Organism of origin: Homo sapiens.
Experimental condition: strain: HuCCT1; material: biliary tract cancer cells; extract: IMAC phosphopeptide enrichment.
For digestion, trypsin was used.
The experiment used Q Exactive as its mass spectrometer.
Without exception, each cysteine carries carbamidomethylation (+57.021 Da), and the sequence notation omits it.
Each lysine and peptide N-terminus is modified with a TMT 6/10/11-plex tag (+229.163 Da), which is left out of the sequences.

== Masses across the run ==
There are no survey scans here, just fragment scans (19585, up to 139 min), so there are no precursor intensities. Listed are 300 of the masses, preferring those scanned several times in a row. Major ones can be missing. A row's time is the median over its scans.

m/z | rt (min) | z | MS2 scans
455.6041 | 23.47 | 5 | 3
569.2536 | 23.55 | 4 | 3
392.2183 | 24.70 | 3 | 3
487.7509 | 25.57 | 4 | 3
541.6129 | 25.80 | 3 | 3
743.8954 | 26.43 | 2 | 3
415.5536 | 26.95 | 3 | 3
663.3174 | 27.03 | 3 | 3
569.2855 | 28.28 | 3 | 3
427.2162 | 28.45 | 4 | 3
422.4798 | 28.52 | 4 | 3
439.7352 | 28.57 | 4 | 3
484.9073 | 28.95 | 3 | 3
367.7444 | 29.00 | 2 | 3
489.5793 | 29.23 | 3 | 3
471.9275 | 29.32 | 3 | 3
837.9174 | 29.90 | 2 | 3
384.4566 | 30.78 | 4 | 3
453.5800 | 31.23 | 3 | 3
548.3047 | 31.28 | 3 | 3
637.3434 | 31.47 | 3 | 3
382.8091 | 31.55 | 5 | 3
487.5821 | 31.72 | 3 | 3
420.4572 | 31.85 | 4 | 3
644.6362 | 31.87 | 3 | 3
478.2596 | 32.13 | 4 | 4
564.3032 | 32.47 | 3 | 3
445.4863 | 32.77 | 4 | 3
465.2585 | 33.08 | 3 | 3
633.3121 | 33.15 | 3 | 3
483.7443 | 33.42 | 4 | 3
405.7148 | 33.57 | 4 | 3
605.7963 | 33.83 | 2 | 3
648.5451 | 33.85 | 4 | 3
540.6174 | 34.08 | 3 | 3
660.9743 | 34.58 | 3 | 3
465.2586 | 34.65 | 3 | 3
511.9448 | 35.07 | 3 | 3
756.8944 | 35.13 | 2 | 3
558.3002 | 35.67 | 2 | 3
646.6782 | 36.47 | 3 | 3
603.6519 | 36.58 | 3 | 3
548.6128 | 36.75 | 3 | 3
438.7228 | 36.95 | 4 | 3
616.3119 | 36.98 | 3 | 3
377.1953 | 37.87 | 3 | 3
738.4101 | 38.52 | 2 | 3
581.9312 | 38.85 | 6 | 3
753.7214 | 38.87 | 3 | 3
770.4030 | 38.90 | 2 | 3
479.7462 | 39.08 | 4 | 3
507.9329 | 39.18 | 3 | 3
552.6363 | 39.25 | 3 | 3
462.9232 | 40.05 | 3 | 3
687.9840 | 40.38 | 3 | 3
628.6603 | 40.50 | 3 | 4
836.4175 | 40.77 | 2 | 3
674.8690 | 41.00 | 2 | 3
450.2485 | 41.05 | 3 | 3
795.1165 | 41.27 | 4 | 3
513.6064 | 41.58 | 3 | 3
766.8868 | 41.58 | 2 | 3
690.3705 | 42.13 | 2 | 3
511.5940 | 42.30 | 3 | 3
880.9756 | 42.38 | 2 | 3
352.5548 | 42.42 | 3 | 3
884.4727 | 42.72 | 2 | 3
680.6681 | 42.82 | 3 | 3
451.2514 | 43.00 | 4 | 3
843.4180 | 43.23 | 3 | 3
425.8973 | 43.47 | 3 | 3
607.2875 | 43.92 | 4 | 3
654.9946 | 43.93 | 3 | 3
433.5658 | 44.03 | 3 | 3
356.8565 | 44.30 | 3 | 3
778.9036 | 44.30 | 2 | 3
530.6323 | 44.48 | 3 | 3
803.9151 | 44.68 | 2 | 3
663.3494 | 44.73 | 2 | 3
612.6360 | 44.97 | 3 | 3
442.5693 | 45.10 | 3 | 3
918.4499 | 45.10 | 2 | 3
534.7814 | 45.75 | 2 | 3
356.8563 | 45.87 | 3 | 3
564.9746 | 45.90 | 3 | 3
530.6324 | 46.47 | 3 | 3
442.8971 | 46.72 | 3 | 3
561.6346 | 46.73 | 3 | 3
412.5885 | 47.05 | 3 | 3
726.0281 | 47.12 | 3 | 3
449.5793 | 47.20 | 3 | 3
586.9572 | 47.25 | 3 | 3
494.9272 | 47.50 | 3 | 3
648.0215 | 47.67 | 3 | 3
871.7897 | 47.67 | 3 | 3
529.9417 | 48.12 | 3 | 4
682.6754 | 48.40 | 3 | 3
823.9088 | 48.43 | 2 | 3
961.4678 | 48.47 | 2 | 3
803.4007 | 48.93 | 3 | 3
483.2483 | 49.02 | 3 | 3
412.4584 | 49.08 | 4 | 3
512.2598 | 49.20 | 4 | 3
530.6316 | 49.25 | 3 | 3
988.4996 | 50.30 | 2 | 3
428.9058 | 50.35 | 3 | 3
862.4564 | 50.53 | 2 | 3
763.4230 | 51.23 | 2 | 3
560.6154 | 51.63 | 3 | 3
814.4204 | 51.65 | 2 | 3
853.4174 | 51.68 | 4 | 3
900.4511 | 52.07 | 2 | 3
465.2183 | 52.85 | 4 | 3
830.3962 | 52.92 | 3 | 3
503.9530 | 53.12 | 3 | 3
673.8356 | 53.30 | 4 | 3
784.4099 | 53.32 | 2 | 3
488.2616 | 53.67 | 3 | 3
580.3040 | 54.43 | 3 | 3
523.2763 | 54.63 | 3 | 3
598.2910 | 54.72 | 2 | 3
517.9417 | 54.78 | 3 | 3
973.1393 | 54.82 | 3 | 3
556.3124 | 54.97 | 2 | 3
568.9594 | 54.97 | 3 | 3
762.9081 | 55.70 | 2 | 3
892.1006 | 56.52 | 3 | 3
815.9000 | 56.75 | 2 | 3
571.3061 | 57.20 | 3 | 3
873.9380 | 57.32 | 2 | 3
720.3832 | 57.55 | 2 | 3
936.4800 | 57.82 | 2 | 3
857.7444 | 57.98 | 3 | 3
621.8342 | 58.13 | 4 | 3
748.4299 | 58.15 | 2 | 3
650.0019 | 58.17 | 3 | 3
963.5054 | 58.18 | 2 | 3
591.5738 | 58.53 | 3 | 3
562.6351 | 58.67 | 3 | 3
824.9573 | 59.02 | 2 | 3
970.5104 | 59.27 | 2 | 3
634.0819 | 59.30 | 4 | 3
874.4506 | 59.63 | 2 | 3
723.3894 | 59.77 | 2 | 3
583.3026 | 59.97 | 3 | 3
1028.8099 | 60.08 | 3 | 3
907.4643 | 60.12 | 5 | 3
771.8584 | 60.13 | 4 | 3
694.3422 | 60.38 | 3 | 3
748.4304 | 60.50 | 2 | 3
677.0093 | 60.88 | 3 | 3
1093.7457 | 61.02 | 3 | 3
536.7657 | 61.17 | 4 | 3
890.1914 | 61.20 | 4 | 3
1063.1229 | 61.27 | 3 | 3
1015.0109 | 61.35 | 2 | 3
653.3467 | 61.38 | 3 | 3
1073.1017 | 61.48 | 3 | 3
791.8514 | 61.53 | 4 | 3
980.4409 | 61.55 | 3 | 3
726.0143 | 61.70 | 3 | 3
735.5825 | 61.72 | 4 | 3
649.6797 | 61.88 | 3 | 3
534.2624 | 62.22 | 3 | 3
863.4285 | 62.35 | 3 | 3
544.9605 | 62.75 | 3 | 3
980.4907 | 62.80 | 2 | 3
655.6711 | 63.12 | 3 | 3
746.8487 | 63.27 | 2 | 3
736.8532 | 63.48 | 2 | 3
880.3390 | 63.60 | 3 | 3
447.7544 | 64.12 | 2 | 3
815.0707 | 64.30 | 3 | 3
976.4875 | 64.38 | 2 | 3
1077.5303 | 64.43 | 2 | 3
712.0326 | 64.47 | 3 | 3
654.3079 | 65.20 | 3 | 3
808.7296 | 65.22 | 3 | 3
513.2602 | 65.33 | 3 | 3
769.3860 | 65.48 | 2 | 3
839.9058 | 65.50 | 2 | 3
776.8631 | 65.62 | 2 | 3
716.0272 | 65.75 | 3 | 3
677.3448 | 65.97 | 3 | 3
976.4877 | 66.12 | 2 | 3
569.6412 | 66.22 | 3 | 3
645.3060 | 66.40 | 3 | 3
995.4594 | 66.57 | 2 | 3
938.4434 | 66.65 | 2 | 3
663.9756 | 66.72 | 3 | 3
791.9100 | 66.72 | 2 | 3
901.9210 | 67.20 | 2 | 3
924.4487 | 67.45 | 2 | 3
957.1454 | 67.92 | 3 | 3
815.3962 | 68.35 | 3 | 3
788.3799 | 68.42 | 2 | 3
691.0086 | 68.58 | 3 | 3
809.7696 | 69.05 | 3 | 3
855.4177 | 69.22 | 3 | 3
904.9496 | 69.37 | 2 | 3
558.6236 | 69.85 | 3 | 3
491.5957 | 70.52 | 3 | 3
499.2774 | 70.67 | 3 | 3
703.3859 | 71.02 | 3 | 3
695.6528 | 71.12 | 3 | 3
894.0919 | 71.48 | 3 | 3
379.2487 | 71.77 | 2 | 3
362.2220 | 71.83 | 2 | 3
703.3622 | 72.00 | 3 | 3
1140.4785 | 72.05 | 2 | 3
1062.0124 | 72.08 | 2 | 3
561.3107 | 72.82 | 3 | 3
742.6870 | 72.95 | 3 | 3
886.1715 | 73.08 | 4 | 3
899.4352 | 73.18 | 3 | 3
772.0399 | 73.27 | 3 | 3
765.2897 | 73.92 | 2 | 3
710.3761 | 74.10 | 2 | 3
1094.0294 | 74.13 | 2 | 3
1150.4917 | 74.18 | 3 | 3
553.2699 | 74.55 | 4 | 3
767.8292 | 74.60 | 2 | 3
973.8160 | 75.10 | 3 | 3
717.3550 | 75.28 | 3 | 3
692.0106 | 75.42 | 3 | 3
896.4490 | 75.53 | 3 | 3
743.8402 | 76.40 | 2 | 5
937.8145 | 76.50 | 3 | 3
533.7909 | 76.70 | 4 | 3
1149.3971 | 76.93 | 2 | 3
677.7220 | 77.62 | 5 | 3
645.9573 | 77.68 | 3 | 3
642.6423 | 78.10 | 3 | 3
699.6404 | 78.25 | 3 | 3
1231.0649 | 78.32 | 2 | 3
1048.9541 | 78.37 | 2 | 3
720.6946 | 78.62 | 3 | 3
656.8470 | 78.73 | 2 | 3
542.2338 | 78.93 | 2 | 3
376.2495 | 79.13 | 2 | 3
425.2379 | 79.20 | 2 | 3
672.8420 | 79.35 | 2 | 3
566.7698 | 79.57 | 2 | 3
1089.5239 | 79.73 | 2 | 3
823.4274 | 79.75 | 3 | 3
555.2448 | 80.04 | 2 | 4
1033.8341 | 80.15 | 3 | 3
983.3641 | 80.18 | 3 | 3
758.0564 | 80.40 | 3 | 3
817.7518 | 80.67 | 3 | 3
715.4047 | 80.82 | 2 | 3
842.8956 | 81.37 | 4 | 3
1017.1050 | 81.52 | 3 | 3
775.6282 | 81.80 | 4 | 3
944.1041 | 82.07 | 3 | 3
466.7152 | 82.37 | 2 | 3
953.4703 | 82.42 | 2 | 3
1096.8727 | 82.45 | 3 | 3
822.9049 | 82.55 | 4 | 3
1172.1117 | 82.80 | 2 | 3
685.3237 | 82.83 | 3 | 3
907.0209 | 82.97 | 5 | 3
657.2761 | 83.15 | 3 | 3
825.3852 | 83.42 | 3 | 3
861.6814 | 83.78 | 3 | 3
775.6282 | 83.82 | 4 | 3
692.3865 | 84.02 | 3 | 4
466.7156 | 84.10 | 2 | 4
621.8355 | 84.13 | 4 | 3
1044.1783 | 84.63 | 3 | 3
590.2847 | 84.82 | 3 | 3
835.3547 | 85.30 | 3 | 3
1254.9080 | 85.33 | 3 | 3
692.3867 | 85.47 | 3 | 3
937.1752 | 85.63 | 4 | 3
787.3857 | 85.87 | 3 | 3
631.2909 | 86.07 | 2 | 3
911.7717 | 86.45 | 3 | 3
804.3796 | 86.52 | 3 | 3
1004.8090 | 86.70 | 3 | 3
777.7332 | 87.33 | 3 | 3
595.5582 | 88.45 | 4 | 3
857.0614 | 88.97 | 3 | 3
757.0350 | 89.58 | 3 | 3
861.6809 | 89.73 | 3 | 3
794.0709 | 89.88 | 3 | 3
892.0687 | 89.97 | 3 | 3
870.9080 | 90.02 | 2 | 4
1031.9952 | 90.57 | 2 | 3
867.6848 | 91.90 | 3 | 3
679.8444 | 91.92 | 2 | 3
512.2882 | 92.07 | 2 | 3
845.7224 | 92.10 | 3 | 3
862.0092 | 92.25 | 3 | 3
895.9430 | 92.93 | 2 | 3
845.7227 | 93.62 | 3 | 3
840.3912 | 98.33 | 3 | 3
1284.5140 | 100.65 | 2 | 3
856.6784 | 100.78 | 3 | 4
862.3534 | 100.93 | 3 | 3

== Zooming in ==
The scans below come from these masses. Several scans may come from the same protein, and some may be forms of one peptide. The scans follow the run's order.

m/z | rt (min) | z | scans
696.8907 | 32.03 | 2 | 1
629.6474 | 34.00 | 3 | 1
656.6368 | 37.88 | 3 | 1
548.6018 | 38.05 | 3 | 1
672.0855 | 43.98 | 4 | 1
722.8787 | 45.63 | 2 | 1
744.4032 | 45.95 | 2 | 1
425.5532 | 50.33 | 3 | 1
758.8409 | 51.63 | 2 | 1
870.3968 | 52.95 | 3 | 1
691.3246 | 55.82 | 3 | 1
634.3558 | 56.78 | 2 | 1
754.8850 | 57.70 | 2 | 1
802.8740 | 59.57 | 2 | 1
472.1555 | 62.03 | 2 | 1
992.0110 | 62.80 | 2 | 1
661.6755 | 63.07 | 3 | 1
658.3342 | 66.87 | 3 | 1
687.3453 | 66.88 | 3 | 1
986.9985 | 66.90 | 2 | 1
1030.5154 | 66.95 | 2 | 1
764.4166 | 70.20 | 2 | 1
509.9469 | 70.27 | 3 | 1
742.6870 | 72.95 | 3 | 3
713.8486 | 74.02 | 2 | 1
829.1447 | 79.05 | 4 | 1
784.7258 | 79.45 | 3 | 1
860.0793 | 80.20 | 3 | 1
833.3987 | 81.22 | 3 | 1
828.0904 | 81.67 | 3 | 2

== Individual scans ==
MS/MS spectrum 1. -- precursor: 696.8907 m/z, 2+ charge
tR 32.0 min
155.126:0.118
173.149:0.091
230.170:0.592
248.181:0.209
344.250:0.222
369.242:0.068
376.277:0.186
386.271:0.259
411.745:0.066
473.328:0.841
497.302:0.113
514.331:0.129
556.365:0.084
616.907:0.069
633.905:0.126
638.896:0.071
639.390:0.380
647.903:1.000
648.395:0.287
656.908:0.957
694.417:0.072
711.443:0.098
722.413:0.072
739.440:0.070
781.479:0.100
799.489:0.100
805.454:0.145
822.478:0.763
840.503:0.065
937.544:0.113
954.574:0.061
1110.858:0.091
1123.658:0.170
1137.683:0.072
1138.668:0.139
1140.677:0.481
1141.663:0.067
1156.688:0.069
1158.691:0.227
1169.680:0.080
Peak annotations: 376.277 = y1 +K; 473.328 = y2 +P; 386.271 = b1 +R; 514.331 = b2 +Q; 739.440 = b4 +PQ; 556.365 = y3-H3PO4; 781.479 = y5-H3PO4; 497.302 = b2-NH3; 722.413 = b4-NH3; 822.478 = b5-H3PO4; 411.745 = b5-H3PO4^2+; 711.443 = a4; 647.903 = prec-H3PO4^2+; 230.170 = cleaved tag
Matches:
  RQPQT[Phospho]PK	99%
From: Proliferation marker protein Ki-67 (MKI67, P46013)

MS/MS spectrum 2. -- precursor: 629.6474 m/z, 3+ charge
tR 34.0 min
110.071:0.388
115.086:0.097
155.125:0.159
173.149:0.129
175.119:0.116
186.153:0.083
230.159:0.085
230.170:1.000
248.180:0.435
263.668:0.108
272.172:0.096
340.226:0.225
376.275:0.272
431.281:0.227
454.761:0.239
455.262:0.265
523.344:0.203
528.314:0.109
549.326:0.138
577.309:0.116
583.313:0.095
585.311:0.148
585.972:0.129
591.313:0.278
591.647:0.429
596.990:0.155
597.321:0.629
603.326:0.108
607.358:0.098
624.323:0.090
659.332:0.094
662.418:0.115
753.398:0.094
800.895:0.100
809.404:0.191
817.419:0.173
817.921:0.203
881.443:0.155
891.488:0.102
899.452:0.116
Peak annotations: 376.275 = y1 +K; 523.344 = y2 +F; 340.226 = y3^2+ +R; 454.761 = y5^2+ +ND; 624.323 = y8^2+ +HSD; 662.418 = y3-NH3; 891.488 = y5-NH3; 881.443 = b6-H3PO4; 596.990 = prec-H3PO4^3+; 110.071 = imm. H; 230.170 = cleaved tag; 455.262 = y5^2+ M+1
Matches:
  S[Phospho]RSHSDNDRFK	55%
  SRS[Phospho]HSDNDRFK	35%
  SRSHS[Phospho]DNDRFK	10%
The fragments leave the site open.
From: Serine/arginine-rich splicing factor 10 (SRSF10, O75494)

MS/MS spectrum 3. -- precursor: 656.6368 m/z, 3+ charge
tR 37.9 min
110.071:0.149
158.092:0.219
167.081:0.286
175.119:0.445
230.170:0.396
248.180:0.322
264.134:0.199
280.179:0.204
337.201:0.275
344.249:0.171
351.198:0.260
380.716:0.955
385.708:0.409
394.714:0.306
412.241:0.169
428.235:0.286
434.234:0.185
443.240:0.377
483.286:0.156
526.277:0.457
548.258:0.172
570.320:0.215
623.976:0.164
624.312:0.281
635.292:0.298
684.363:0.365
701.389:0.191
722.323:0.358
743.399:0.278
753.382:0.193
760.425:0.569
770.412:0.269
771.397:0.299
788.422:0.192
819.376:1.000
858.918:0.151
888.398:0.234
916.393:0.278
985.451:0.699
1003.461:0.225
Peak annotations: 175.119 = y1 +R; 548.258 = y4 +MNQ; 635.292 = y5 +S; 722.323 = y6 +S; 819.376 = y7 +P; 701.389 = b4; 351.198 = b4^2+; 788.422 = b5 +S; 394.714 = b5^2+; 443.240 = b6^2+ +P; 158.092 = y1-NH3; 888.398 = y8-H3PO4; 985.451 = y9-H3PO4; 483.286 = b2-NH3; 570.320 = b3-NH3; 684.363 = b4-NH3; 770.412 = b5-H2O; 771.397 = b5-NH3; 385.708 = b5-H2O^2+; 434.234 = b6-H2O^2+; 526.277 = b8-H3PO4^2+; 760.425 = a5; 623.976 = prec-H3PO4^3+; 230.170 = cleaved tag; 624.312 = prec-H3PO4^3+ M+1
Matches:
  RNSNSPPS[Phospho]PSSMNQR	98%
From: Interferon regulatory factor 2-binding protein 2 (IRF2BP2, Q7Z5L9)

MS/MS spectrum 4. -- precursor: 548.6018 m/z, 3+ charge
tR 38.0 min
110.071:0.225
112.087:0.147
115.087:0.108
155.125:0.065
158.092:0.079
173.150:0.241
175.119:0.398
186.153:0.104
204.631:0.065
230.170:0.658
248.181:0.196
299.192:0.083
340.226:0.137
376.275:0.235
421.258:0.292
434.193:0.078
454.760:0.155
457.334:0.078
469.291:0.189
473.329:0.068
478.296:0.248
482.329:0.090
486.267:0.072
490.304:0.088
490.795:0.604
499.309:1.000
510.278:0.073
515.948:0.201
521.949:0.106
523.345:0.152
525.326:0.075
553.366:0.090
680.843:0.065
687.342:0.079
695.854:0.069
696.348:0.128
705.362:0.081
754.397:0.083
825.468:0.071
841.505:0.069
Peak annotations: 376.275 = y1 +K; 523.345 = y2 +F; 340.226 = y3^2+ +R; 454.760 = y5^2+ +ND; 434.193 = b6-H3PO4^2+; 515.948 = prec-H3PO4^3+; 110.071 = imm. H; 112.087 = imm. R-NH3; 230.170 = cleaved tag
Matches:
  S[Phospho]HSDNDRFK	85%
  SHS[Phospho]DNDRFK	10%
The fragments leave the site open.
From: Serine/arginine-rich splicing factor 10 (SRSF10, O75494)

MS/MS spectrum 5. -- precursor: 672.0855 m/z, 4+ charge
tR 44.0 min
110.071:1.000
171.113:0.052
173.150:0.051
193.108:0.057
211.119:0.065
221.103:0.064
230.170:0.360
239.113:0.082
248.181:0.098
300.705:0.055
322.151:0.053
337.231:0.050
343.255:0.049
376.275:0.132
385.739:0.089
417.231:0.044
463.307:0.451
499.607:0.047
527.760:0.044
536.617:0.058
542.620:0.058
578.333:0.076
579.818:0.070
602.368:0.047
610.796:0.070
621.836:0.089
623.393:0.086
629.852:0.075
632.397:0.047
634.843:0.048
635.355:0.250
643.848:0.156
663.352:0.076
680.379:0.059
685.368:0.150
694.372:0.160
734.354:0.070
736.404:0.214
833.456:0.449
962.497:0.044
Peak annotations: 376.275 = y1 +K; 463.307 = y2 +S; 578.333 = y3 +D; 635.355 = y4 +G; 736.404 = y5 +T; 833.456 = y6 +P; 417.231 = y6^2+; 962.497 = y7 +E; 343.255 = b1 +L; 300.705 = b3^2+ +TR; 527.760 = b7^2+; 385.739 = b5-H3PO4^2+; 579.818 = b9-H3PO4^2+; 643.848 = b10-H3PO4^2+; 694.372 = b11-H3PO4^2+; 734.354 = b11-H2O^2+; 211.119 = internal TH-CO; 221.103 = internal TH-H2O; 239.113 = internal TH; 110.071 = imm. H; 230.170 = cleaved tag
Matches:
  LTRTS[Phospho]GETTQTHTEPTGDSK	60%
  LTRT[Phospho]SGETTQTHTEPTGDSK	30%
  LT[Phospho]RTSGETTQTHTEPTGDSK	10%
The fragments leave the site open.
From: Proliferation marker protein Ki-67 (MKI67, P46013)

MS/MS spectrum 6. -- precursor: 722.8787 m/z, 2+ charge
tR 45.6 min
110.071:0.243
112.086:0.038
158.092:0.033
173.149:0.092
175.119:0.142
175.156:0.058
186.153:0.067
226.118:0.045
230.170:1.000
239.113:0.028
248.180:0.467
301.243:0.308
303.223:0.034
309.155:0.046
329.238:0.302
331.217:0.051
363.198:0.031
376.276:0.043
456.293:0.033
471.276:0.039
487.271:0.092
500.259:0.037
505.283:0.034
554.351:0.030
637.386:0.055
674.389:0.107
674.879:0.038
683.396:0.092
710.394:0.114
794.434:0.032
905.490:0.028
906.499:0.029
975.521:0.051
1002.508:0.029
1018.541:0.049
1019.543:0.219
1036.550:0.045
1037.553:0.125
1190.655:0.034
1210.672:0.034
Peak annotations: 175.119 = y1 +R; 363.198 = y3 +TS; 500.259 = y4 +H; 710.394 = y6 +PL; 329.238 = b1 +V; 554.351 = b3 +PQ; 158.092 = y1-NH3; 1018.541 = y9-H3PO4; 637.386 = b4-H3PO4; 301.243 = a1; 110.071 = imm. H; 112.086 = imm. R-NH3; 230.170 = cleaved tag
Matches:
  VPQT[Phospho]PLHTSR	99%
From: MAP kinase-activated protein kinase 2 (MAPKAPK2, P49137)

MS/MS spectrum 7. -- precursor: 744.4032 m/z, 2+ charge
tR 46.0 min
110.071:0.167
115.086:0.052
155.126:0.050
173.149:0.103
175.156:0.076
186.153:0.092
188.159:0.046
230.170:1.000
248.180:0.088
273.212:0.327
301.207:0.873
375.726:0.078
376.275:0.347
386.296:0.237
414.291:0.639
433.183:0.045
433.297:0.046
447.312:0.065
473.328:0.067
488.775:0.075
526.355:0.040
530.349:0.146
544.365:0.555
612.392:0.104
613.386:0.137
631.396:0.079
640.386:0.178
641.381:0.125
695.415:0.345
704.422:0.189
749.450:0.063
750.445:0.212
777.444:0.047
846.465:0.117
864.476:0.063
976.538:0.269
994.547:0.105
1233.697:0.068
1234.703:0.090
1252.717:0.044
Peak annotations: 376.275 = y1 +K; 447.312 = y2 +A; 544.365 = y3 +P; 301.207 = b1 +A; 414.291 = b2 +L; 640.386 = b4 +PE; 777.444 = b5 +H; 526.355 = y3-H2O; 613.386 = y4-H3PO4; 750.445 = y5-H3PO4; 375.726 = y5-H3PO4^2+; 976.538 = y7-H3PO4; 488.775 = y7-H3PO4^2+; 846.465 = b6-H3PO4; 273.212 = a1; 386.296 = a2; 612.392 = a4; 749.450 = a5; 695.415 = prec-H3PO4^2+; 110.071 = imm. H; 230.170 = cleaved tag
Matches:
  ALPEHS[Phospho]PAK	99%
From: MAPK-interacting and spindle-stabilizing protein-like (MAPK1IP1L, Q8NDC0)

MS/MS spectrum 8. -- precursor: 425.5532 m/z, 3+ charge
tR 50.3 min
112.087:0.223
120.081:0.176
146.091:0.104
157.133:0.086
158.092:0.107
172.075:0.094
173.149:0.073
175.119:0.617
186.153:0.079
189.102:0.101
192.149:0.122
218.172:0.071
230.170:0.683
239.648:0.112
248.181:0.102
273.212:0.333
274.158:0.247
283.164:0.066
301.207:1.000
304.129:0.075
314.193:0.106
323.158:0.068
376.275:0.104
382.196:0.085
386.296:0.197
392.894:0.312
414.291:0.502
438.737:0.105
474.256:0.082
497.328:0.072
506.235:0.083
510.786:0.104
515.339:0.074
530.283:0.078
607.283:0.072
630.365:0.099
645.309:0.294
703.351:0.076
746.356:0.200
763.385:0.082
Peak annotations: 175.119 = y1 +R; 239.648 = y3^2+ +FR; 301.207 = b1 +A; 414.291 = b2 +L; 515.339 = b3 +T; 630.365 = b4 +D; 158.092 = y1-NH3; 314.193 = y2-NH3; 274.158 = y4-H3PO4^2+; 763.385 = y6-H3PO4; 382.196 = y6-H3PO4^2+; 438.737 = y7-H3PO4^2+; 497.328 = b3-H2O; 273.212 = a1; 386.296 = a2; 392.894 = prec-H3PO4^3+; 112.087 = imm. R-NH3; 120.081 = imm. F; 230.170 = cleaved tag
Matches:
  ALTDS[Phospho]FRR	99%
From: Sorcin (SRI, P30626)

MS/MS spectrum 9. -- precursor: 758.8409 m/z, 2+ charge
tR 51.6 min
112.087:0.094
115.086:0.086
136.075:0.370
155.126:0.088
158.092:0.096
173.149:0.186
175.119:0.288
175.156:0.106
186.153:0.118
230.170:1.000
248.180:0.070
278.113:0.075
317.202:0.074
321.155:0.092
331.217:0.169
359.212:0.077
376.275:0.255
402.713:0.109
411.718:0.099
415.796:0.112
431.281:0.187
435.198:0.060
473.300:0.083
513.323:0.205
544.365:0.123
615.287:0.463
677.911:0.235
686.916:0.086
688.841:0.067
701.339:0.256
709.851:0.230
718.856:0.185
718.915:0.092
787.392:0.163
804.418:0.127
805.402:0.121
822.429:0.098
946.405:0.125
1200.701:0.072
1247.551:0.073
Peak annotations: 175.119 = y1 +R; 615.287 = y4 +YNY; 317.202 = b1 +S; 473.300 = b2 +R; 158.092 = y1-NH3; 321.155 = y2-NH3; 435.198 = y3-NH3; 946.405 = y7-H3PO4; 804.418 = b5-H3PO4; 402.713 = b5-H3PO4^2+; 709.851 = prec-H3PO4^2+; 112.087 = imm. R-NH3; 136.075 = imm. Y; 230.170 = cleaved tag
Matches:
  SRS[Phospho]FDYNYR	99%
From: Serine/arginine-rich splicing factor 10 (SRSF10, O75494)

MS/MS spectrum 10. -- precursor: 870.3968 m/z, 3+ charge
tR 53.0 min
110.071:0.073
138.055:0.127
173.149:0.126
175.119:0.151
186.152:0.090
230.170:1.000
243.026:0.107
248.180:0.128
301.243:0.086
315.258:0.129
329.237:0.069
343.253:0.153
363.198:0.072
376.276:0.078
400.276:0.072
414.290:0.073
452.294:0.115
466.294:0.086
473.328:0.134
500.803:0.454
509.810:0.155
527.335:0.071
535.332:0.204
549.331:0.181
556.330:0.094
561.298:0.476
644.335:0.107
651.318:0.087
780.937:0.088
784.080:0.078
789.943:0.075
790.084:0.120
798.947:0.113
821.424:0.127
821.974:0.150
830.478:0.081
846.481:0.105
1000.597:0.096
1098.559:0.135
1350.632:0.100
Peak annotations: 175.119 = y1 +R; 363.198 = y3 +ST; 561.298 = y5 +PT; 343.253 = b1 +I; 414.290 = b2 +A; 466.294 = b4^2+ +CK; 644.335 = y6-H3PO4; 1000.597 = b5-H3PO4; 500.803 = b5-H3PO4^2+; 549.331 = b6-H3PO4^2+; 315.258 = a1; 230.170 = cleaved tag
Matches:
  IACKS[Phospho]PPPESM[Oxidation]DT[Phospho]PTSTR	95%
From: Proliferation marker protein Ki-67 (MKI67, P46013)

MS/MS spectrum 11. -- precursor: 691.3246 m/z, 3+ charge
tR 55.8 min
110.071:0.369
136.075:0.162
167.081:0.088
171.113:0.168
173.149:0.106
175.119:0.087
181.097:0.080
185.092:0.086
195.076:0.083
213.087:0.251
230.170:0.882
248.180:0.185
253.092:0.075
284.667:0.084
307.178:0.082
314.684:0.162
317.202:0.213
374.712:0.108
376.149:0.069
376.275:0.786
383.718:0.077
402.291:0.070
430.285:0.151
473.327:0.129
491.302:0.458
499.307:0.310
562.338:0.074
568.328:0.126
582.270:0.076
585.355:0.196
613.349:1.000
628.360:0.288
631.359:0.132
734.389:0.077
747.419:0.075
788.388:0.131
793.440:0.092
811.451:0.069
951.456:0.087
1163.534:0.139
Peak annotations: 376.275 = y1 +K; 491.302 = y2 +D; 628.360 = y3 +H; 314.684 = y3^2+; 788.388 = y4 +C; 951.456 = y5 +Y; 1163.534 = y7 +PD; 582.270 = y7^2+; 317.202 = b1 +S; 430.285 = b2 +L; 631.359 = b4 +SN; 499.307 = b3-H2O; 613.349 = b4-H2O; 811.451 = b6-H3PO4; 402.291 = a2; 185.092 = internal PD-CO; 213.087 = internal PD; 253.092 = internal HD; 376.149 = internal PDY; 110.071 = imm. H; 136.075 = imm. Y; 230.170 = cleaved tag
Matches:
  SLSNPT[Phospho]PDYCHDK	75%
  SLS[Phospho]NPTPDYCHDK	25%
The fragments leave the site open.
From: Outer kinetochore KNL1 complex subunit KNL1 (KNL1, Q8NG31)

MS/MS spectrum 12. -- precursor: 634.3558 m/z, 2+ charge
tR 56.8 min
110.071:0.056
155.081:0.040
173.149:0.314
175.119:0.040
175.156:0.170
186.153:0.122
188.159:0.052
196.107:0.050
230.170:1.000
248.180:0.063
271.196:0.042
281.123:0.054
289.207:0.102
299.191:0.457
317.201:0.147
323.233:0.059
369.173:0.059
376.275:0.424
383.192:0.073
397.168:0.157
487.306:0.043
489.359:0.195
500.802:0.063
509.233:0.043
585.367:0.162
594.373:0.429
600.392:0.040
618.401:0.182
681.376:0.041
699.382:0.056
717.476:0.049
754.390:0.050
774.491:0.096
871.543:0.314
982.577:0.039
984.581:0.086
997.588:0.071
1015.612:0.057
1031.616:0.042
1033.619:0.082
Peak annotations: 376.275 = y1 +K; 489.359 = y2 +I; 618.401 = y3 +E; 717.476 = y4 +V; 774.491 = y5 +G; 871.543 = y6 +P; 397.168 = b1 +S[Phospho]; 600.392 = y3-H2O; 681.376 = b5-H3PO4; 369.173 = a1; 585.367 = prec-H3PO4^2+; 383.192 = internal PGVE; 230.170 = cleaved tag
Matches:
  S[Phospho]PGVEIK	99%
From: BTB/POZ domain-containing protein KCTD3 (KCTD3, Q9Y597)

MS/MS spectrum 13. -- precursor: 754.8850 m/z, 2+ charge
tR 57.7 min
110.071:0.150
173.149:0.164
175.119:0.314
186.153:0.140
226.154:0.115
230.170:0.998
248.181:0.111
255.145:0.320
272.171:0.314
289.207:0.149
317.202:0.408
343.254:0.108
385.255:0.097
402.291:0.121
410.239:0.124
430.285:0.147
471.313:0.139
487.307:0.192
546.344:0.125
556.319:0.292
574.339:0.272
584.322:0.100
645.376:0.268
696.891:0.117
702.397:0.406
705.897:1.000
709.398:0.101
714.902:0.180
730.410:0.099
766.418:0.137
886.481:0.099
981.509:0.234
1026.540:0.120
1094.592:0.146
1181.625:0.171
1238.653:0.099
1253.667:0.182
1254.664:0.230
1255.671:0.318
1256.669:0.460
Peak annotations: 175.119 = y1 +R; 272.171 = y2 +P; 385.255 = y3 +L; 317.202 = b1 +S; 430.285 = b2 +L; 487.307 = b3 +G; 574.339 = b4 +S; 645.376 = b5 +A; 702.397 = b6 +G; 886.481 = b8 +PS; 255.145 = y2-NH3; 709.398 = y7-H3PO4; 766.418 = y8-H3PO4; 981.509 = y11-H3PO4; 1094.592 = y12-H3PO4; 1026.540 = b10-H3PO4; 289.207 = a1; 402.291 = a2; 546.344 = a4; 705.897 = prec-H3PO4^2+; 230.170 = cleaved tag
Matches:
  SLGSAGPSGT[Phospho]LPR	95%
From: RelA-associated inhibitor (PPP1R13L, Q8WUF5)

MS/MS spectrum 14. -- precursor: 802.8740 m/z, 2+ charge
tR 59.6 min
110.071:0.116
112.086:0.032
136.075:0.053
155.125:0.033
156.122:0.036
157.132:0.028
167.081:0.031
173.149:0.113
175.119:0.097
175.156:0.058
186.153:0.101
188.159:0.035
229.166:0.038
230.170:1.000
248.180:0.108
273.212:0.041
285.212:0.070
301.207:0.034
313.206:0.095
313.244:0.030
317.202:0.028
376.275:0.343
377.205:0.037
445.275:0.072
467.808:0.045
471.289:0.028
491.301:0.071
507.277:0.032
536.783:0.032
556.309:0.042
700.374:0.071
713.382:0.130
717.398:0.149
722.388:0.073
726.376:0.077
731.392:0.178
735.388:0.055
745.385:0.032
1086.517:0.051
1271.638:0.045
Peak annotations: 376.275 = y1 +K; 491.301 = y2 +D; 717.398 = y4 +PE; 377.205 = b1 +M[Oxidation]; 700.374 = y4-NH3; 556.309 = b3-CH4SO; 230.170 = cleaved tag
Matches:
  M[Oxidation]WGTS[Phospho]PEDK	80%
  M[Oxidation]WGT[Phospho]SPEDK	15%
The fragments leave the site open.
From: mRNA (2'-O-methyladenosine-N(6)-)-methyltransferase (PCIF1, Q9H4Z3)

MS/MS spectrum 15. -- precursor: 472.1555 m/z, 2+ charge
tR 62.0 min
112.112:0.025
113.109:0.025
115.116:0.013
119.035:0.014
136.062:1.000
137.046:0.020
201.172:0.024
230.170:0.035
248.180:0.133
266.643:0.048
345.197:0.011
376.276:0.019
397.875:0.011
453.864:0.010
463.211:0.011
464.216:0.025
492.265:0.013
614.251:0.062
Peak annotations: -
Matches: not identified

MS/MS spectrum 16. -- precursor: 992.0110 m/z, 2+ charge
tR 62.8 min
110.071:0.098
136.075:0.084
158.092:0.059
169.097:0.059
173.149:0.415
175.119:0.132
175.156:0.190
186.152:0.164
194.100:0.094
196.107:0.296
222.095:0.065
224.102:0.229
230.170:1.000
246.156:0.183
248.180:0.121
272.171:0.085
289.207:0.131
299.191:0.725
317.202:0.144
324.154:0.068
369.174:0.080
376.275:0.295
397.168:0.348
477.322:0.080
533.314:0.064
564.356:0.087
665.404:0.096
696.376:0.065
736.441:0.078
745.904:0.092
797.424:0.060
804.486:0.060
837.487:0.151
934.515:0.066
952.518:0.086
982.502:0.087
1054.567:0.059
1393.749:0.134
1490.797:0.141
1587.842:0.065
Peak annotations: 376.275 = y1 +K; 477.322 = y2 +T; 564.356 = y3 +S; 665.404 = y4 +T; 736.441 = y5 +A; 837.487 = y6 +T; 952.518 = y7 +D; 397.168 = b1 +S[Phospho]; 369.174 = a1; 324.154 = internal PPE; 230.170 = cleaved tag
Matches:
  S[Phospho]PPPELTDTATSTK	95%
From: Proliferation marker protein Ki-67 (MKI67, P46013)

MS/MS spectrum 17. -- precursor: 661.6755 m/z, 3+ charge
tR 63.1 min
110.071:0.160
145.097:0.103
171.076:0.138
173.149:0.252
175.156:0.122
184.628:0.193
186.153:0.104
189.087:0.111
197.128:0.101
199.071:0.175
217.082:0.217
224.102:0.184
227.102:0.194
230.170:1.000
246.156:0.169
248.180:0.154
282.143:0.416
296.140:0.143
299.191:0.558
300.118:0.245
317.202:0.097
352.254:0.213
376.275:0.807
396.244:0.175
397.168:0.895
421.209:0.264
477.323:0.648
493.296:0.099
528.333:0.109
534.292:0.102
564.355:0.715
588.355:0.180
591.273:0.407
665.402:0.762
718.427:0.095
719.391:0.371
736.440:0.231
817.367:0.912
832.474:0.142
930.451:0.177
Same neutral mass as scan 16, at another charge and at about the same time. The peaks in common include that scan's b1, y1, y2, y3, y4 and y5.
Peak annotations: 376.275 = y1 +K; 477.323 = y2 +T; 564.355 = y3 +S; 665.402 = y4 +T; 736.440 = y5 +A; 397.168 = b1 +S[Phospho]; 591.273 = b3 +PP; 817.367 = b5 +PE; 930.451 = b6 +L; 718.427 = y5-H2O; 396.244 = b2-H3PO4; 493.296 = b3-H3PO4; 719.391 = b5-H3PO4; 832.474 = b6-H3PO4; 171.076 = internal TS-H2O; 189.087 = internal TS; 199.071 = internal TD-H2O; 217.082 = internal TD; 227.102 = internal PE; 421.209 = internal PPPE; 534.292 = internal PPPEL; 230.170 = cleaved tag
Matches:
  S[Phospho]PPPELTDTATSTK	99%
From: Proliferation marker protein Ki-67 (MKI67, P46013)

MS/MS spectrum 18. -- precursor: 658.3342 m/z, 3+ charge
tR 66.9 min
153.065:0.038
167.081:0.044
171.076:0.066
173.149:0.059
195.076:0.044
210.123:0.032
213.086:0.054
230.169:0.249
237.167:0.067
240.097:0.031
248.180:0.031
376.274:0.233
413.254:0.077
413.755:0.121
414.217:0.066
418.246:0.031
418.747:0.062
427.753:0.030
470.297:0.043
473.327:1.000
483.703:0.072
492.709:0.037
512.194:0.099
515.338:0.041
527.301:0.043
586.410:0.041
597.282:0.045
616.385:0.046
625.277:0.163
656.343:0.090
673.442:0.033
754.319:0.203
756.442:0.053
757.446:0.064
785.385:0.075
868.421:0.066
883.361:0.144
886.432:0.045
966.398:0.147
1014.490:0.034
Peak annotations: 376.274 = y1 +K; 473.327 = y2 +P; 237.167 = y2^2+; 586.410 = y3 +I; 673.442 = y4 +S; 512.194 = b2 +S[Phospho]D; 625.277 = b3 +L; 754.319 = b4 +E; 883.361 = b5 +E; 414.217 = b2-H3PO4; 527.301 = b3-H3PO4; 656.343 = b4-H3PO4; 785.385 = b5-H3PO4; 886.432 = b6-H3PO4; 966.398 = b6-H2O; 1014.490 = b8-H3PO4; 597.282 = a3; 230.169 = cleaved tag
Matches:
  S[Phospho]DLEETAGSTSIPK	99%
From: Nucleolar protein 56 (NOP56, O00567)

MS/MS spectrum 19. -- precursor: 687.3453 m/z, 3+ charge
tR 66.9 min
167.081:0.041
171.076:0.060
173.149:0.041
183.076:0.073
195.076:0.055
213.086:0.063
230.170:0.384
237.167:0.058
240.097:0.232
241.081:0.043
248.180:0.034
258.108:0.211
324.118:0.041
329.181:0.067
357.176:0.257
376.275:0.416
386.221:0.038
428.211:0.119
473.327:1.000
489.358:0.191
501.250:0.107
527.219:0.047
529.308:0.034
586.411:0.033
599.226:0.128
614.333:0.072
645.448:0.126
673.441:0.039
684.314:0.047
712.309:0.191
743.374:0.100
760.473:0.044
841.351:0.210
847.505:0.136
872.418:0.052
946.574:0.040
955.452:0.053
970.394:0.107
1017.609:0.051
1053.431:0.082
Compared with scan 18, the neutral mass is about 87.03 Da heavier. Recurring here: scan 18's y1, y2, y2^2+, y3 and y4. Shifted by that mass: that scan's b2 to 599.226 (b3 here), b3 to 712.309 (b4 here), b4 to 841.351 (b5 here), b5 to 970.394 (b6 here).
Peak annotations: 376.275 = y1 +K; 473.327 = y2 +P; 237.167 = y2^2+; 586.411 = y3 +I; 673.441 = y4 +S; 599.226 = b3 +S[Phospho]SD; 712.309 = b4 +L; 841.351 = b5 +E; 970.394 = b6 +E; 386.221 = b2-H3PO4; 501.250 = b3-H3PO4; 614.333 = b4-H3PO4; 743.374 = b5-H3PO4; 872.418 = b6-H3PO4; 1053.431 = b7-H2O; 684.314 = a4; 230.170 = cleaved tag
Matches:
  S[Phospho]SDLEETAGSTSIPK	90%
  SS[Phospho]DLEETAGSTSIPK	5%
The fragments leave the site open.
From: Nucleolar protein 56 (NOP56, O00567)

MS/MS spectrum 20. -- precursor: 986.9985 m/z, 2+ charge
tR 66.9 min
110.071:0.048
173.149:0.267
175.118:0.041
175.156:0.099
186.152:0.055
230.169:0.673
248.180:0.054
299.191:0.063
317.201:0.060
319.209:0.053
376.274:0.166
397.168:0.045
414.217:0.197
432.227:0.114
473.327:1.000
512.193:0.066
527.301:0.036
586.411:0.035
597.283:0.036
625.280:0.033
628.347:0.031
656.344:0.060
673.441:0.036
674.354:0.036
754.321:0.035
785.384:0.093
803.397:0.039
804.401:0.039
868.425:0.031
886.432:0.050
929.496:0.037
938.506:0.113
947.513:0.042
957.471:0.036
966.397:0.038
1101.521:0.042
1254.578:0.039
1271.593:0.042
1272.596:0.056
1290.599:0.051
Same neutral mass as scan 18, at another charge and at about the same time. Recurring here: scan 18's b2, b3, b4, y1, y2, y3 and y4.
Peak annotations: 376.274 = y1 +K; 473.327 = y2 +P; 586.411 = y3 +I; 673.441 = y4 +S; 397.168 = b1 +S[Phospho]; 512.193 = b2 +D; 625.280 = b3 +L; 754.321 = b4 +E; 414.217 = b2-H3PO4; 527.301 = b3-H3PO4; 656.344 = b4-H3PO4; 785.384 = b5-H3PO4; 886.432 = b6-H3PO4; 966.397 = b6-H2O; 957.471 = b7-H3PO4; 1101.521 = b9-H3PO4; 597.283 = a3; 230.169 = cleaved tag
Matches:
  S[Phospho]DLEETAGSTSIPK	99%
From: Nucleolar protein 56 (NOP56, O00567)

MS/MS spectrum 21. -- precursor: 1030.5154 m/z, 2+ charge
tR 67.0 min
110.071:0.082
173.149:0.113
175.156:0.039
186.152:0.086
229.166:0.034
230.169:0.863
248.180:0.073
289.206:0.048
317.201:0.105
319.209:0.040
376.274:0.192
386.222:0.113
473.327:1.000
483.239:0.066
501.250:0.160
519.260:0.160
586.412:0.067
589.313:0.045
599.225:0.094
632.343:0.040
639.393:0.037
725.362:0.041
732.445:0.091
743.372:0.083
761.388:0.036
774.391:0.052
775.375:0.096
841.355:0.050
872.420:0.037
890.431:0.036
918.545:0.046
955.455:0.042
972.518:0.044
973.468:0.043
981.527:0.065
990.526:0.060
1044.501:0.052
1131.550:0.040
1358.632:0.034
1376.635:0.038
Same neutral mass as scan 19, in a different charge state and at about the same time. A modification may sit on another residue here, which would move the fragments between the two sites. Recurring here: that scan's y1, y2 and y3.
Peak annotations: 376.274 = y1 +K; 473.327 = y2 +P; 586.412 = y3 +I; 918.545 = y7; 872.420 = y14^2+; 317.201 = b1 +S; 519.260 = b3 +SD; 632.343 = b4 +L; 761.388 = b5 +E; 890.431 = b6 +E; 386.222 = b2-H2O; 501.250 = b3-H2O; 743.372 = b5-H2O; 973.468 = b7-H3PO4; 1044.501 = b8-H3PO4; 1376.635 = b12-H3PO4; 289.206 = a1; 981.527 = prec-H3PO4^2+; 230.169 = cleaved tag
Matches:
  SSDLEET[Phospho]AGSTSIPK	95%
From: Nucleolar protein 56 (NOP56, O00567)

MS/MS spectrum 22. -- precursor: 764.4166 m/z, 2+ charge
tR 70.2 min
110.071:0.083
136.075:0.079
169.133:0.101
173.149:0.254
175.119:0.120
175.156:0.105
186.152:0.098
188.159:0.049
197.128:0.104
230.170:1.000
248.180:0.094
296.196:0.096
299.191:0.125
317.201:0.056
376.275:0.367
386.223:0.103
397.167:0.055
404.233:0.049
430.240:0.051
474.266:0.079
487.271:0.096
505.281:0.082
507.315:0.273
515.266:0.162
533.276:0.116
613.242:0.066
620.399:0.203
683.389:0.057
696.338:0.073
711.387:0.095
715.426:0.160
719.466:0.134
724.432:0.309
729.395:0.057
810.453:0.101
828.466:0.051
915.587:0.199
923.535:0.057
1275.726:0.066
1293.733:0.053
Peak annotations: 376.275 = y1 +K; 507.315 = y2 +M; 620.399 = y3 +I; 719.466 = y4 +V; 915.587 = y6 +PV; 397.167 = b1 +S[Phospho]; 613.242 = b3 +SE; 386.223 = b2-H3PO4; 515.266 = b3-H3PO4; 711.387 = b5-H3PO4; 810.453 = b6-H3PO4; 923.535 = b7-H3PO4; 715.426 = prec-H3PO4^2+; 296.196 = internal PVV; 230.170 = cleaved tag
Matches:
  S[Phospho]SEPVVIMK	75%
  SS[Phospho]EPVVIMK	25%
The fragments leave the site open.
From: Proliferation marker protein Ki-67 (MKI67, P46013)

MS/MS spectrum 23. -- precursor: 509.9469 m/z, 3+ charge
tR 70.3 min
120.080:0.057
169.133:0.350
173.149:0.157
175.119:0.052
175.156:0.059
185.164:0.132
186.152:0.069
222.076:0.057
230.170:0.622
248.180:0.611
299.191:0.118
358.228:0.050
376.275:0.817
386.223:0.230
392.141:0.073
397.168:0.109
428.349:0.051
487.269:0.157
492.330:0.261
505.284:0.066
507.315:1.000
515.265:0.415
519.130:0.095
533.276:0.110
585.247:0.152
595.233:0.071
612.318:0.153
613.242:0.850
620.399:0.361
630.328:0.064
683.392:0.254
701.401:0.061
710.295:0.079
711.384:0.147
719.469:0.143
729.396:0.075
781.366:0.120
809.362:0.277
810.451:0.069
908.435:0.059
Peak annotations: 376.275 = y1 +K; 507.315 = y2 +M; 620.399 = y3 +I; 719.469 = y4 +V; 397.168 = b1 +S[Phospho]; 613.242 = b3 +SE; 710.295 = b4 +P; 809.362 = b5 +V; 908.435 = b6 +V; 386.223 = b2-H3PO4; 515.265 = b3-H3PO4; 595.233 = b3-H2O; 612.318 = b4-H3PO4; 711.384 = b5-H3PO4; 810.451 = b6-H3PO4; 585.247 = a3; 781.366 = a5; 230.170 = cleaved tag
Matches:
  S[Phospho]SEPVVIMK	95%
From: Proliferation marker protein Ki-67 (MKI67, P46013)

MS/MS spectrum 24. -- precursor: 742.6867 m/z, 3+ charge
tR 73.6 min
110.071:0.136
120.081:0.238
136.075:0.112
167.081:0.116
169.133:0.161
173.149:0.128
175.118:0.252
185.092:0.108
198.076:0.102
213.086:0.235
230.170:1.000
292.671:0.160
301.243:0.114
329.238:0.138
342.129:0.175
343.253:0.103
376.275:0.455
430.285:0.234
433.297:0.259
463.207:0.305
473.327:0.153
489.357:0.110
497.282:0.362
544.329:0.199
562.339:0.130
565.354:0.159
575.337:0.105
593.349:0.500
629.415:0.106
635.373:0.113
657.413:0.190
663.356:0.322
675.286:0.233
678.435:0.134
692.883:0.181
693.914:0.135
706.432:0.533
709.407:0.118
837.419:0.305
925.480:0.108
Peak annotations: 175.118 = y1 +R; 463.207 = y3 +QC; 675.286 = y5 +PD; 329.238 = b1 +V; 430.285 = b2 +T; 544.329 = b4 +GG; 657.413 = b5 +L; 635.373 = b10^2+; 692.883 = b11^2+ +D; 301.243 = a1; 629.415 = a5; 230.170 = cleaved tag
Matches:
  VTGGLLDRLDDS[Phospho]PDQCR	99%
From: Ankyrin-3 (ANK3, Q12955)

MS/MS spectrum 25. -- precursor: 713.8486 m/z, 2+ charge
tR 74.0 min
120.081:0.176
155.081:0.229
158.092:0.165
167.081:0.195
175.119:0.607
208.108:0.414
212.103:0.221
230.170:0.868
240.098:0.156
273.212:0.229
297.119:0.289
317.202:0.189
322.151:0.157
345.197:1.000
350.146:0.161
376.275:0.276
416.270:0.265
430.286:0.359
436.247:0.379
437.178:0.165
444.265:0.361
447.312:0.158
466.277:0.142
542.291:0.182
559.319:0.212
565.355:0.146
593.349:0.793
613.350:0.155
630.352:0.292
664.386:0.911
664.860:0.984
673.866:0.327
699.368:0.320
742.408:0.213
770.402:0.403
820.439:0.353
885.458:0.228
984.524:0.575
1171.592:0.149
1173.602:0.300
Peak annotations: 175.119 = y1 +R; 559.319 = y5; 345.197 = b1 +D; 444.265 = b2 +V; 158.092 = y1-NH3; 542.291 = y5-NH3; 885.458 = y8-H3PO4; 984.524 = y9-H3PO4; 699.368 = b4-H3PO4; 770.402 = b5-H3PO4; 317.202 = a1; 416.270 = a2; 664.860 = prec-H3PO4^2+; 230.170 = cleaved tag
Matches:
  DVWS[Phospho]APSSLR	99%
From: Ubiquitin carboxyl-terminal hydrolase 43 (USP43, Q70EL4)

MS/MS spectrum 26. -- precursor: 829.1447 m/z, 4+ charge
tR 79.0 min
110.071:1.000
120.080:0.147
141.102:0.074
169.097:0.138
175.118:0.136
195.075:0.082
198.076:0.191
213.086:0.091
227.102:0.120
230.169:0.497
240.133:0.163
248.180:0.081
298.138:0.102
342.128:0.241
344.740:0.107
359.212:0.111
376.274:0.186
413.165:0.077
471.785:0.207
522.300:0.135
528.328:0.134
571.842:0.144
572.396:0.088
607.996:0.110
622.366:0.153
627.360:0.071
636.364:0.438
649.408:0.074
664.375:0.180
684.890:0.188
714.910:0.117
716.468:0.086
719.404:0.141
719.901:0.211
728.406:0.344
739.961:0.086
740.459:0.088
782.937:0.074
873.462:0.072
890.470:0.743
Peak annotations: 175.118 = y1 +R; 522.300 = y4 +FLS; 664.375 = y6 +AA; 890.470 = y8 +PE; 359.212 = b1 +E; 716.468 = b2 +K; 471.785 = b4^2+ +PE; 528.328 = b5^2+ +L; 571.842 = b6^2+ +S; 636.364 = b7^2+ +E; 684.890 = b8^2+ +P; 728.406 = b9^2+ +S; 627.360 = b7-H2O^2+; 719.404 = b9-H2O^2+; 213.086 = internal DP; 227.102 = internal PE; 298.138 = internal PEA; 342.128 = internal DPE; 413.165 = internal DPEA; 110.071 = imm. H; 120.080 = imm. F; 230.169 = cleaved tag; 719.901 = b9-H2O^2+ M+1
Matches:
  EKPELSEPSHLNGPS[Phospho]S[Phospho]DPEAAFLSR as its M+1 isotope	40%
  EKPELSEPSHLN[Deamidated]GPS[Phospho]S[Phospho]DPEAAFLSR	35%
  EKPELSEPS[Phospho]HLNGPSS[Phospho]DPEAAFLSR as its M+1 isotope	15%
  EKPELSEPS[Phospho]HLNGPS[Phospho]SDPEAAFLSR as its M+1 isotope	10%
From: Serine/threonine-protein kinase WNK1 (WNK1, Q9H4A3)

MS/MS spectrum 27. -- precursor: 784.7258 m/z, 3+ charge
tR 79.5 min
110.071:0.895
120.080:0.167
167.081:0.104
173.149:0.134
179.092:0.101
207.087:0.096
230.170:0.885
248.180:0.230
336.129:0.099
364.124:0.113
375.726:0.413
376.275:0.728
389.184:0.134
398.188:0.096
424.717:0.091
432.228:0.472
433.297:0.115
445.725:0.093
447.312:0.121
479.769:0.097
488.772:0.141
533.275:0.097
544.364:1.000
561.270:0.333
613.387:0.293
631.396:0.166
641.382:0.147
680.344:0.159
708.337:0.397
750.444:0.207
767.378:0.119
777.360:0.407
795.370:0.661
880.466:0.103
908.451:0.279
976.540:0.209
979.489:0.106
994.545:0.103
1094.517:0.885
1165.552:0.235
Compared with scan 7, this peptide measures about 864.36 Da heavier. Recurring here: that scan's y1, y2 and y3. Moved by the same mass: that scan's b1 to 1165.552 (b9 here).
Peak annotations: 376.275 = y1 +K; 447.312 = y2 +A; 544.364 = y3 +P; 424.717 = y5^2+ +HS[Phospho]; 432.228 = b2 +SD; 561.270 = b3 +E; 708.337 = b4 +F; 795.370 = b5 +S; 908.451 = b6 +L; 979.489 = b7 +A; 1094.517 = b8 +D; 1165.552 = b9 +A; 613.387 = y4-H3PO4; 750.444 = y5-H3PO4; 375.726 = y5-H3PO4^2+; 976.540 = y7-H3PO4; 488.772 = y7-H3PO4^2+; 777.360 = b5-H2O; 533.275 = a3; 680.344 = a4; 767.378 = a5; 110.071 = imm. H; 120.080 = imm. F; 230.170 = cleaved tag
Matches:
  SDEFSLADALPEHS[Phospho]PAK	99%
From: MAPK-interacting and spindle-stabilizing protein-like (MAPK1IP1L, Q8NDC0)

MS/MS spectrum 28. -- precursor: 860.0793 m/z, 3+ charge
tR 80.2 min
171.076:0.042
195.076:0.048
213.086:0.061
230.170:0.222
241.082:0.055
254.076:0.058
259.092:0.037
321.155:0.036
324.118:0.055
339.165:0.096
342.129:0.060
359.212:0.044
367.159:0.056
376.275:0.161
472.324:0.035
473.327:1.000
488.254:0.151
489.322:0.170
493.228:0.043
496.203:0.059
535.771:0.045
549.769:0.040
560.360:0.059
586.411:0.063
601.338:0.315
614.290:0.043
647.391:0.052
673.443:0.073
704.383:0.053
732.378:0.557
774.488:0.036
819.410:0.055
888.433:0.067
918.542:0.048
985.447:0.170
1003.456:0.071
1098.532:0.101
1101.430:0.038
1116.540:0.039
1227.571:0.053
Peak annotations: 376.275 = y1 +K; 473.327 = y2 +P; 586.411 = y3 +I; 673.443 = y4 +S; 774.488 = y5 +T; 918.542 = y7 +GS; 359.212 = b1 +E; 488.254 = b2 +E; 601.338 = b3 +L; 241.082 = internal EE-H2O; 259.092 = internal EE; 230.170 = cleaved tag
Matches:
  EELM[Oxidation]SS[Phospho]DLEETAGSTSIPK	45%
  EELM[Oxidation]S[Phospho]SDLEETAGSTSIPK	40%
  EELM[Oxidation]SSDLEET[Phospho]AGSTSIPK	15%
The fragments leave the site open.
From: Nucleolar protein 56 (NOP56, O00567)

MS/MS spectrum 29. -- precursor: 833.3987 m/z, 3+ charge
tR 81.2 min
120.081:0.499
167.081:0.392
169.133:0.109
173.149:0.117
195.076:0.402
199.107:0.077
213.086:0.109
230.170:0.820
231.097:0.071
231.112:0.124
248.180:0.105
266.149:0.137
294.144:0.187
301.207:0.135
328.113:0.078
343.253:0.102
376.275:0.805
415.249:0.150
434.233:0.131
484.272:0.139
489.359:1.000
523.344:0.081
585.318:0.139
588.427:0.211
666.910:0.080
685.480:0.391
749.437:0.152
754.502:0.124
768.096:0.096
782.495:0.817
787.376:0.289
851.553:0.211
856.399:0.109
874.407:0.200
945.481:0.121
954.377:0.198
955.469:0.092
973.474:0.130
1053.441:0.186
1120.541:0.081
Peak annotations: 376.275 = y1 +K; 489.359 = y2 +L; 588.427 = y3 +V; 685.480 = y4 +P; 301.207 = b1 +A; 415.249 = b2 +N; 754.502 = y5-H3PO4; 851.553 = y6-H3PO4; 484.272 = b3-H3PO4; 585.318 = b4-H3PO4; 787.376 = b6-H3PO4; 874.407 = b7-H3PO4; 954.377 = b7-H2O; 973.474 = b8-H3PO4; 1053.441 = b8-H2O; 1120.541 = b9-H3PO4; 199.107 = internal TP; 213.086 = internal TE-H2O; 231.097 = internal TE; 120.081 = imm. F; 230.170 = cleaved tag
Matches:
  ANS[Phospho]TSDSVFTETPS[Phospho]PVLK	65%
  ANSTS[Phospho]DSVFTETPS[Phospho]PVLK	15%
  ANST[Phospho]SDSVFTETPS[Phospho]PVLK	15%
The fragments leave the site open.
From: Cdc42 effector protein 3 (CDC42EP3, Q9UKI2)

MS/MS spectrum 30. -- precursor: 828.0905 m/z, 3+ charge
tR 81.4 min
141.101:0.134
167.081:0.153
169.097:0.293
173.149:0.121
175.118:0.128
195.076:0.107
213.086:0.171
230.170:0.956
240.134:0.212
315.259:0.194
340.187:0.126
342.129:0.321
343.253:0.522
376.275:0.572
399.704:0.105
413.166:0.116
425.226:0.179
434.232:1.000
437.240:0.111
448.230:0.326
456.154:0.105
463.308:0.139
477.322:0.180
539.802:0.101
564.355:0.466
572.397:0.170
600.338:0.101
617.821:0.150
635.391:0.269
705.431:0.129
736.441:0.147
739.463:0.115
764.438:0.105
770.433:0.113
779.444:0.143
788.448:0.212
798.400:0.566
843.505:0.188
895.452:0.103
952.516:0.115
Peak annotations: 376.275 = y1 +K; 477.322 = y2 +T; 564.355 = y3 +S; 635.391 = y4 +A; 736.441 = y5 +T; 952.516 = y7 +DT; 343.253 = b1 +I; 600.338 = b3 +PC; 798.400 = b5-H3PO4; 895.452 = b6-H3PO4; 315.259 = a1; 340.187 = internal PLE; 437.240 = internal PPLE; 230.170 = cleaved tag
Matches:
  IPCES[Phospho]PPLEVVDTTASTK	99%
From: Proliferation marker protein Ki-67 (MKI67, P46013)

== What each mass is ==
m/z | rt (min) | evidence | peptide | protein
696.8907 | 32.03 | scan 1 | RQPQT[Phospho]PK | MKI67
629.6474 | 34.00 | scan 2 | S[Phospho]RSHSDNDRFK (site uncertain) | SRSF10
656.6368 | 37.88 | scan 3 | RNSNSPPS[Phospho]PSSMNQR | IRF2BP2
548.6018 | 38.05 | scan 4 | S[Phospho]HSDNDRFK (site uncertain) | SRSF10
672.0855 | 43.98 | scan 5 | LTRTS[Phospho]GETTQTHTEPTGDSK (site uncertain) | MKI67
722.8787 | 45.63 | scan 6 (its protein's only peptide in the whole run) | VPQT[Phospho]PLHTSR | MAPKAPK2 (rests on one peptide)
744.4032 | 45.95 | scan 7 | ALPEHS[Phospho]PAK | MAPK1IP1L
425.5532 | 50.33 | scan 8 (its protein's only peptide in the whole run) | ALTDS[Phospho]FRR | SRI (rests on one peptide)
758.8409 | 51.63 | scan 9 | SRS[Phospho]FDYNYR | SRSF10
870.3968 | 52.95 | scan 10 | IACKS[Phospho]PPPESM[Oxidation]DT[Phospho]PTSTR | MKI67
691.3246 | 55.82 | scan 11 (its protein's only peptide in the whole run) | SLSNPT[Phospho]PDYCHDK (site uncertain) | KNL1 (rests on one peptide)
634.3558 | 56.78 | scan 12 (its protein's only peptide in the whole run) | S[Phospho]PGVEIK | KCTD3 (rests on one peptide)
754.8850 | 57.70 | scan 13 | SLGSAGPSGT[Phospho]LPR | PPP1R13L
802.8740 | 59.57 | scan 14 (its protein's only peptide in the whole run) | M[Oxidation]WGTS[Phospho]PEDK (site uncertain) | PCIF1 (rests on one peptide)
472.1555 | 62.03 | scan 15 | unassigned | -
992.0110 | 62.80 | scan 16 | S[Phospho]PPPELTDTATSTK | MKI67
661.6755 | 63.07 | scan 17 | S[Phospho]PPPELTDTATSTK | MKI67
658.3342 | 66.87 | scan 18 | S[Phospho]DLEETAGSTSIPK | NOP56
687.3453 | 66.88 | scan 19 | S[Phospho]SDLEETAGSTSIPK (site uncertain) | NOP56
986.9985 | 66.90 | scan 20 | S[Phospho]DLEETAGSTSIPK | NOP56
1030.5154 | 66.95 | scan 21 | SSDLEET[Phospho]AGSTSIPK | NOP56
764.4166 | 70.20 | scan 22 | S[Phospho]SEPVVIMK (site uncertain) | MKI67
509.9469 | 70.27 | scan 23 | S[Phospho]SEPVVIMK | MKI67
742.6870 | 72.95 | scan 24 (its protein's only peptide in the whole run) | VTGGLLDRLDDS[Phospho]PDQCR | ANK3 (rests on one peptide)
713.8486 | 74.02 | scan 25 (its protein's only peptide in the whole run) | DVWS[Phospho]APSSLR | USP43 (rests on one peptide)
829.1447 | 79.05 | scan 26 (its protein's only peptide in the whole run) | EKPELSEPSHLNGPS[Phospho]S[Phospho]DPEAAFLSR as its M+1 isotope (modification uncertain) | WNK1 (rests on one peptide)
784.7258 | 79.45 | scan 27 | SDEFSLADALPEHS[Phospho]PAK | MAPK1IP1L
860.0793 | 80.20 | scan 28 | EELM[Oxidation]SS[Phospho]DLEETAGSTSIPK (site uncertain) | NOP56
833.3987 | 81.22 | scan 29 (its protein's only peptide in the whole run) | ANS[Phospho]TSDSVFTETPS[Phospho]PVLK (site uncertain) | CDC42EP3 (rests on one peptide)
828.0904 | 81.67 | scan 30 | IPCES[Phospho]PPLEVVDTTASTK | MKI67

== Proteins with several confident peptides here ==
- Scans 1, 5, 10, 16, 17, 22, 23 and 30: 6 peptides of Proliferation marker protein Ki-67 (MKI67, P46013). These scans cover residues 2101-2118, 2422-2428, 2501-2520, 2588-2601, 2704-2721 and 3041-3049 of its 3256 residues.
- Scans 2, 4 and 9: 3 peptides of Serine/arginine-rich splicing factor 10 (SRSF10, O75494). These scans cover residues 131-139 and 156-166 of its 262 residues.
- Scans 7 and 27: 2 peptides of MAPK-interacting and spindle-stabilizing protein-like (MAPK1IP1L, Q8NDC0). These scans cover residues 2-18 of its 245 residues.
- Scans 18, 19, 20, 21 and 28: 3 peptides of Nucleolar protein 56 (NOP56, O00567). These scans cover residues 515-533 of its 594 residues.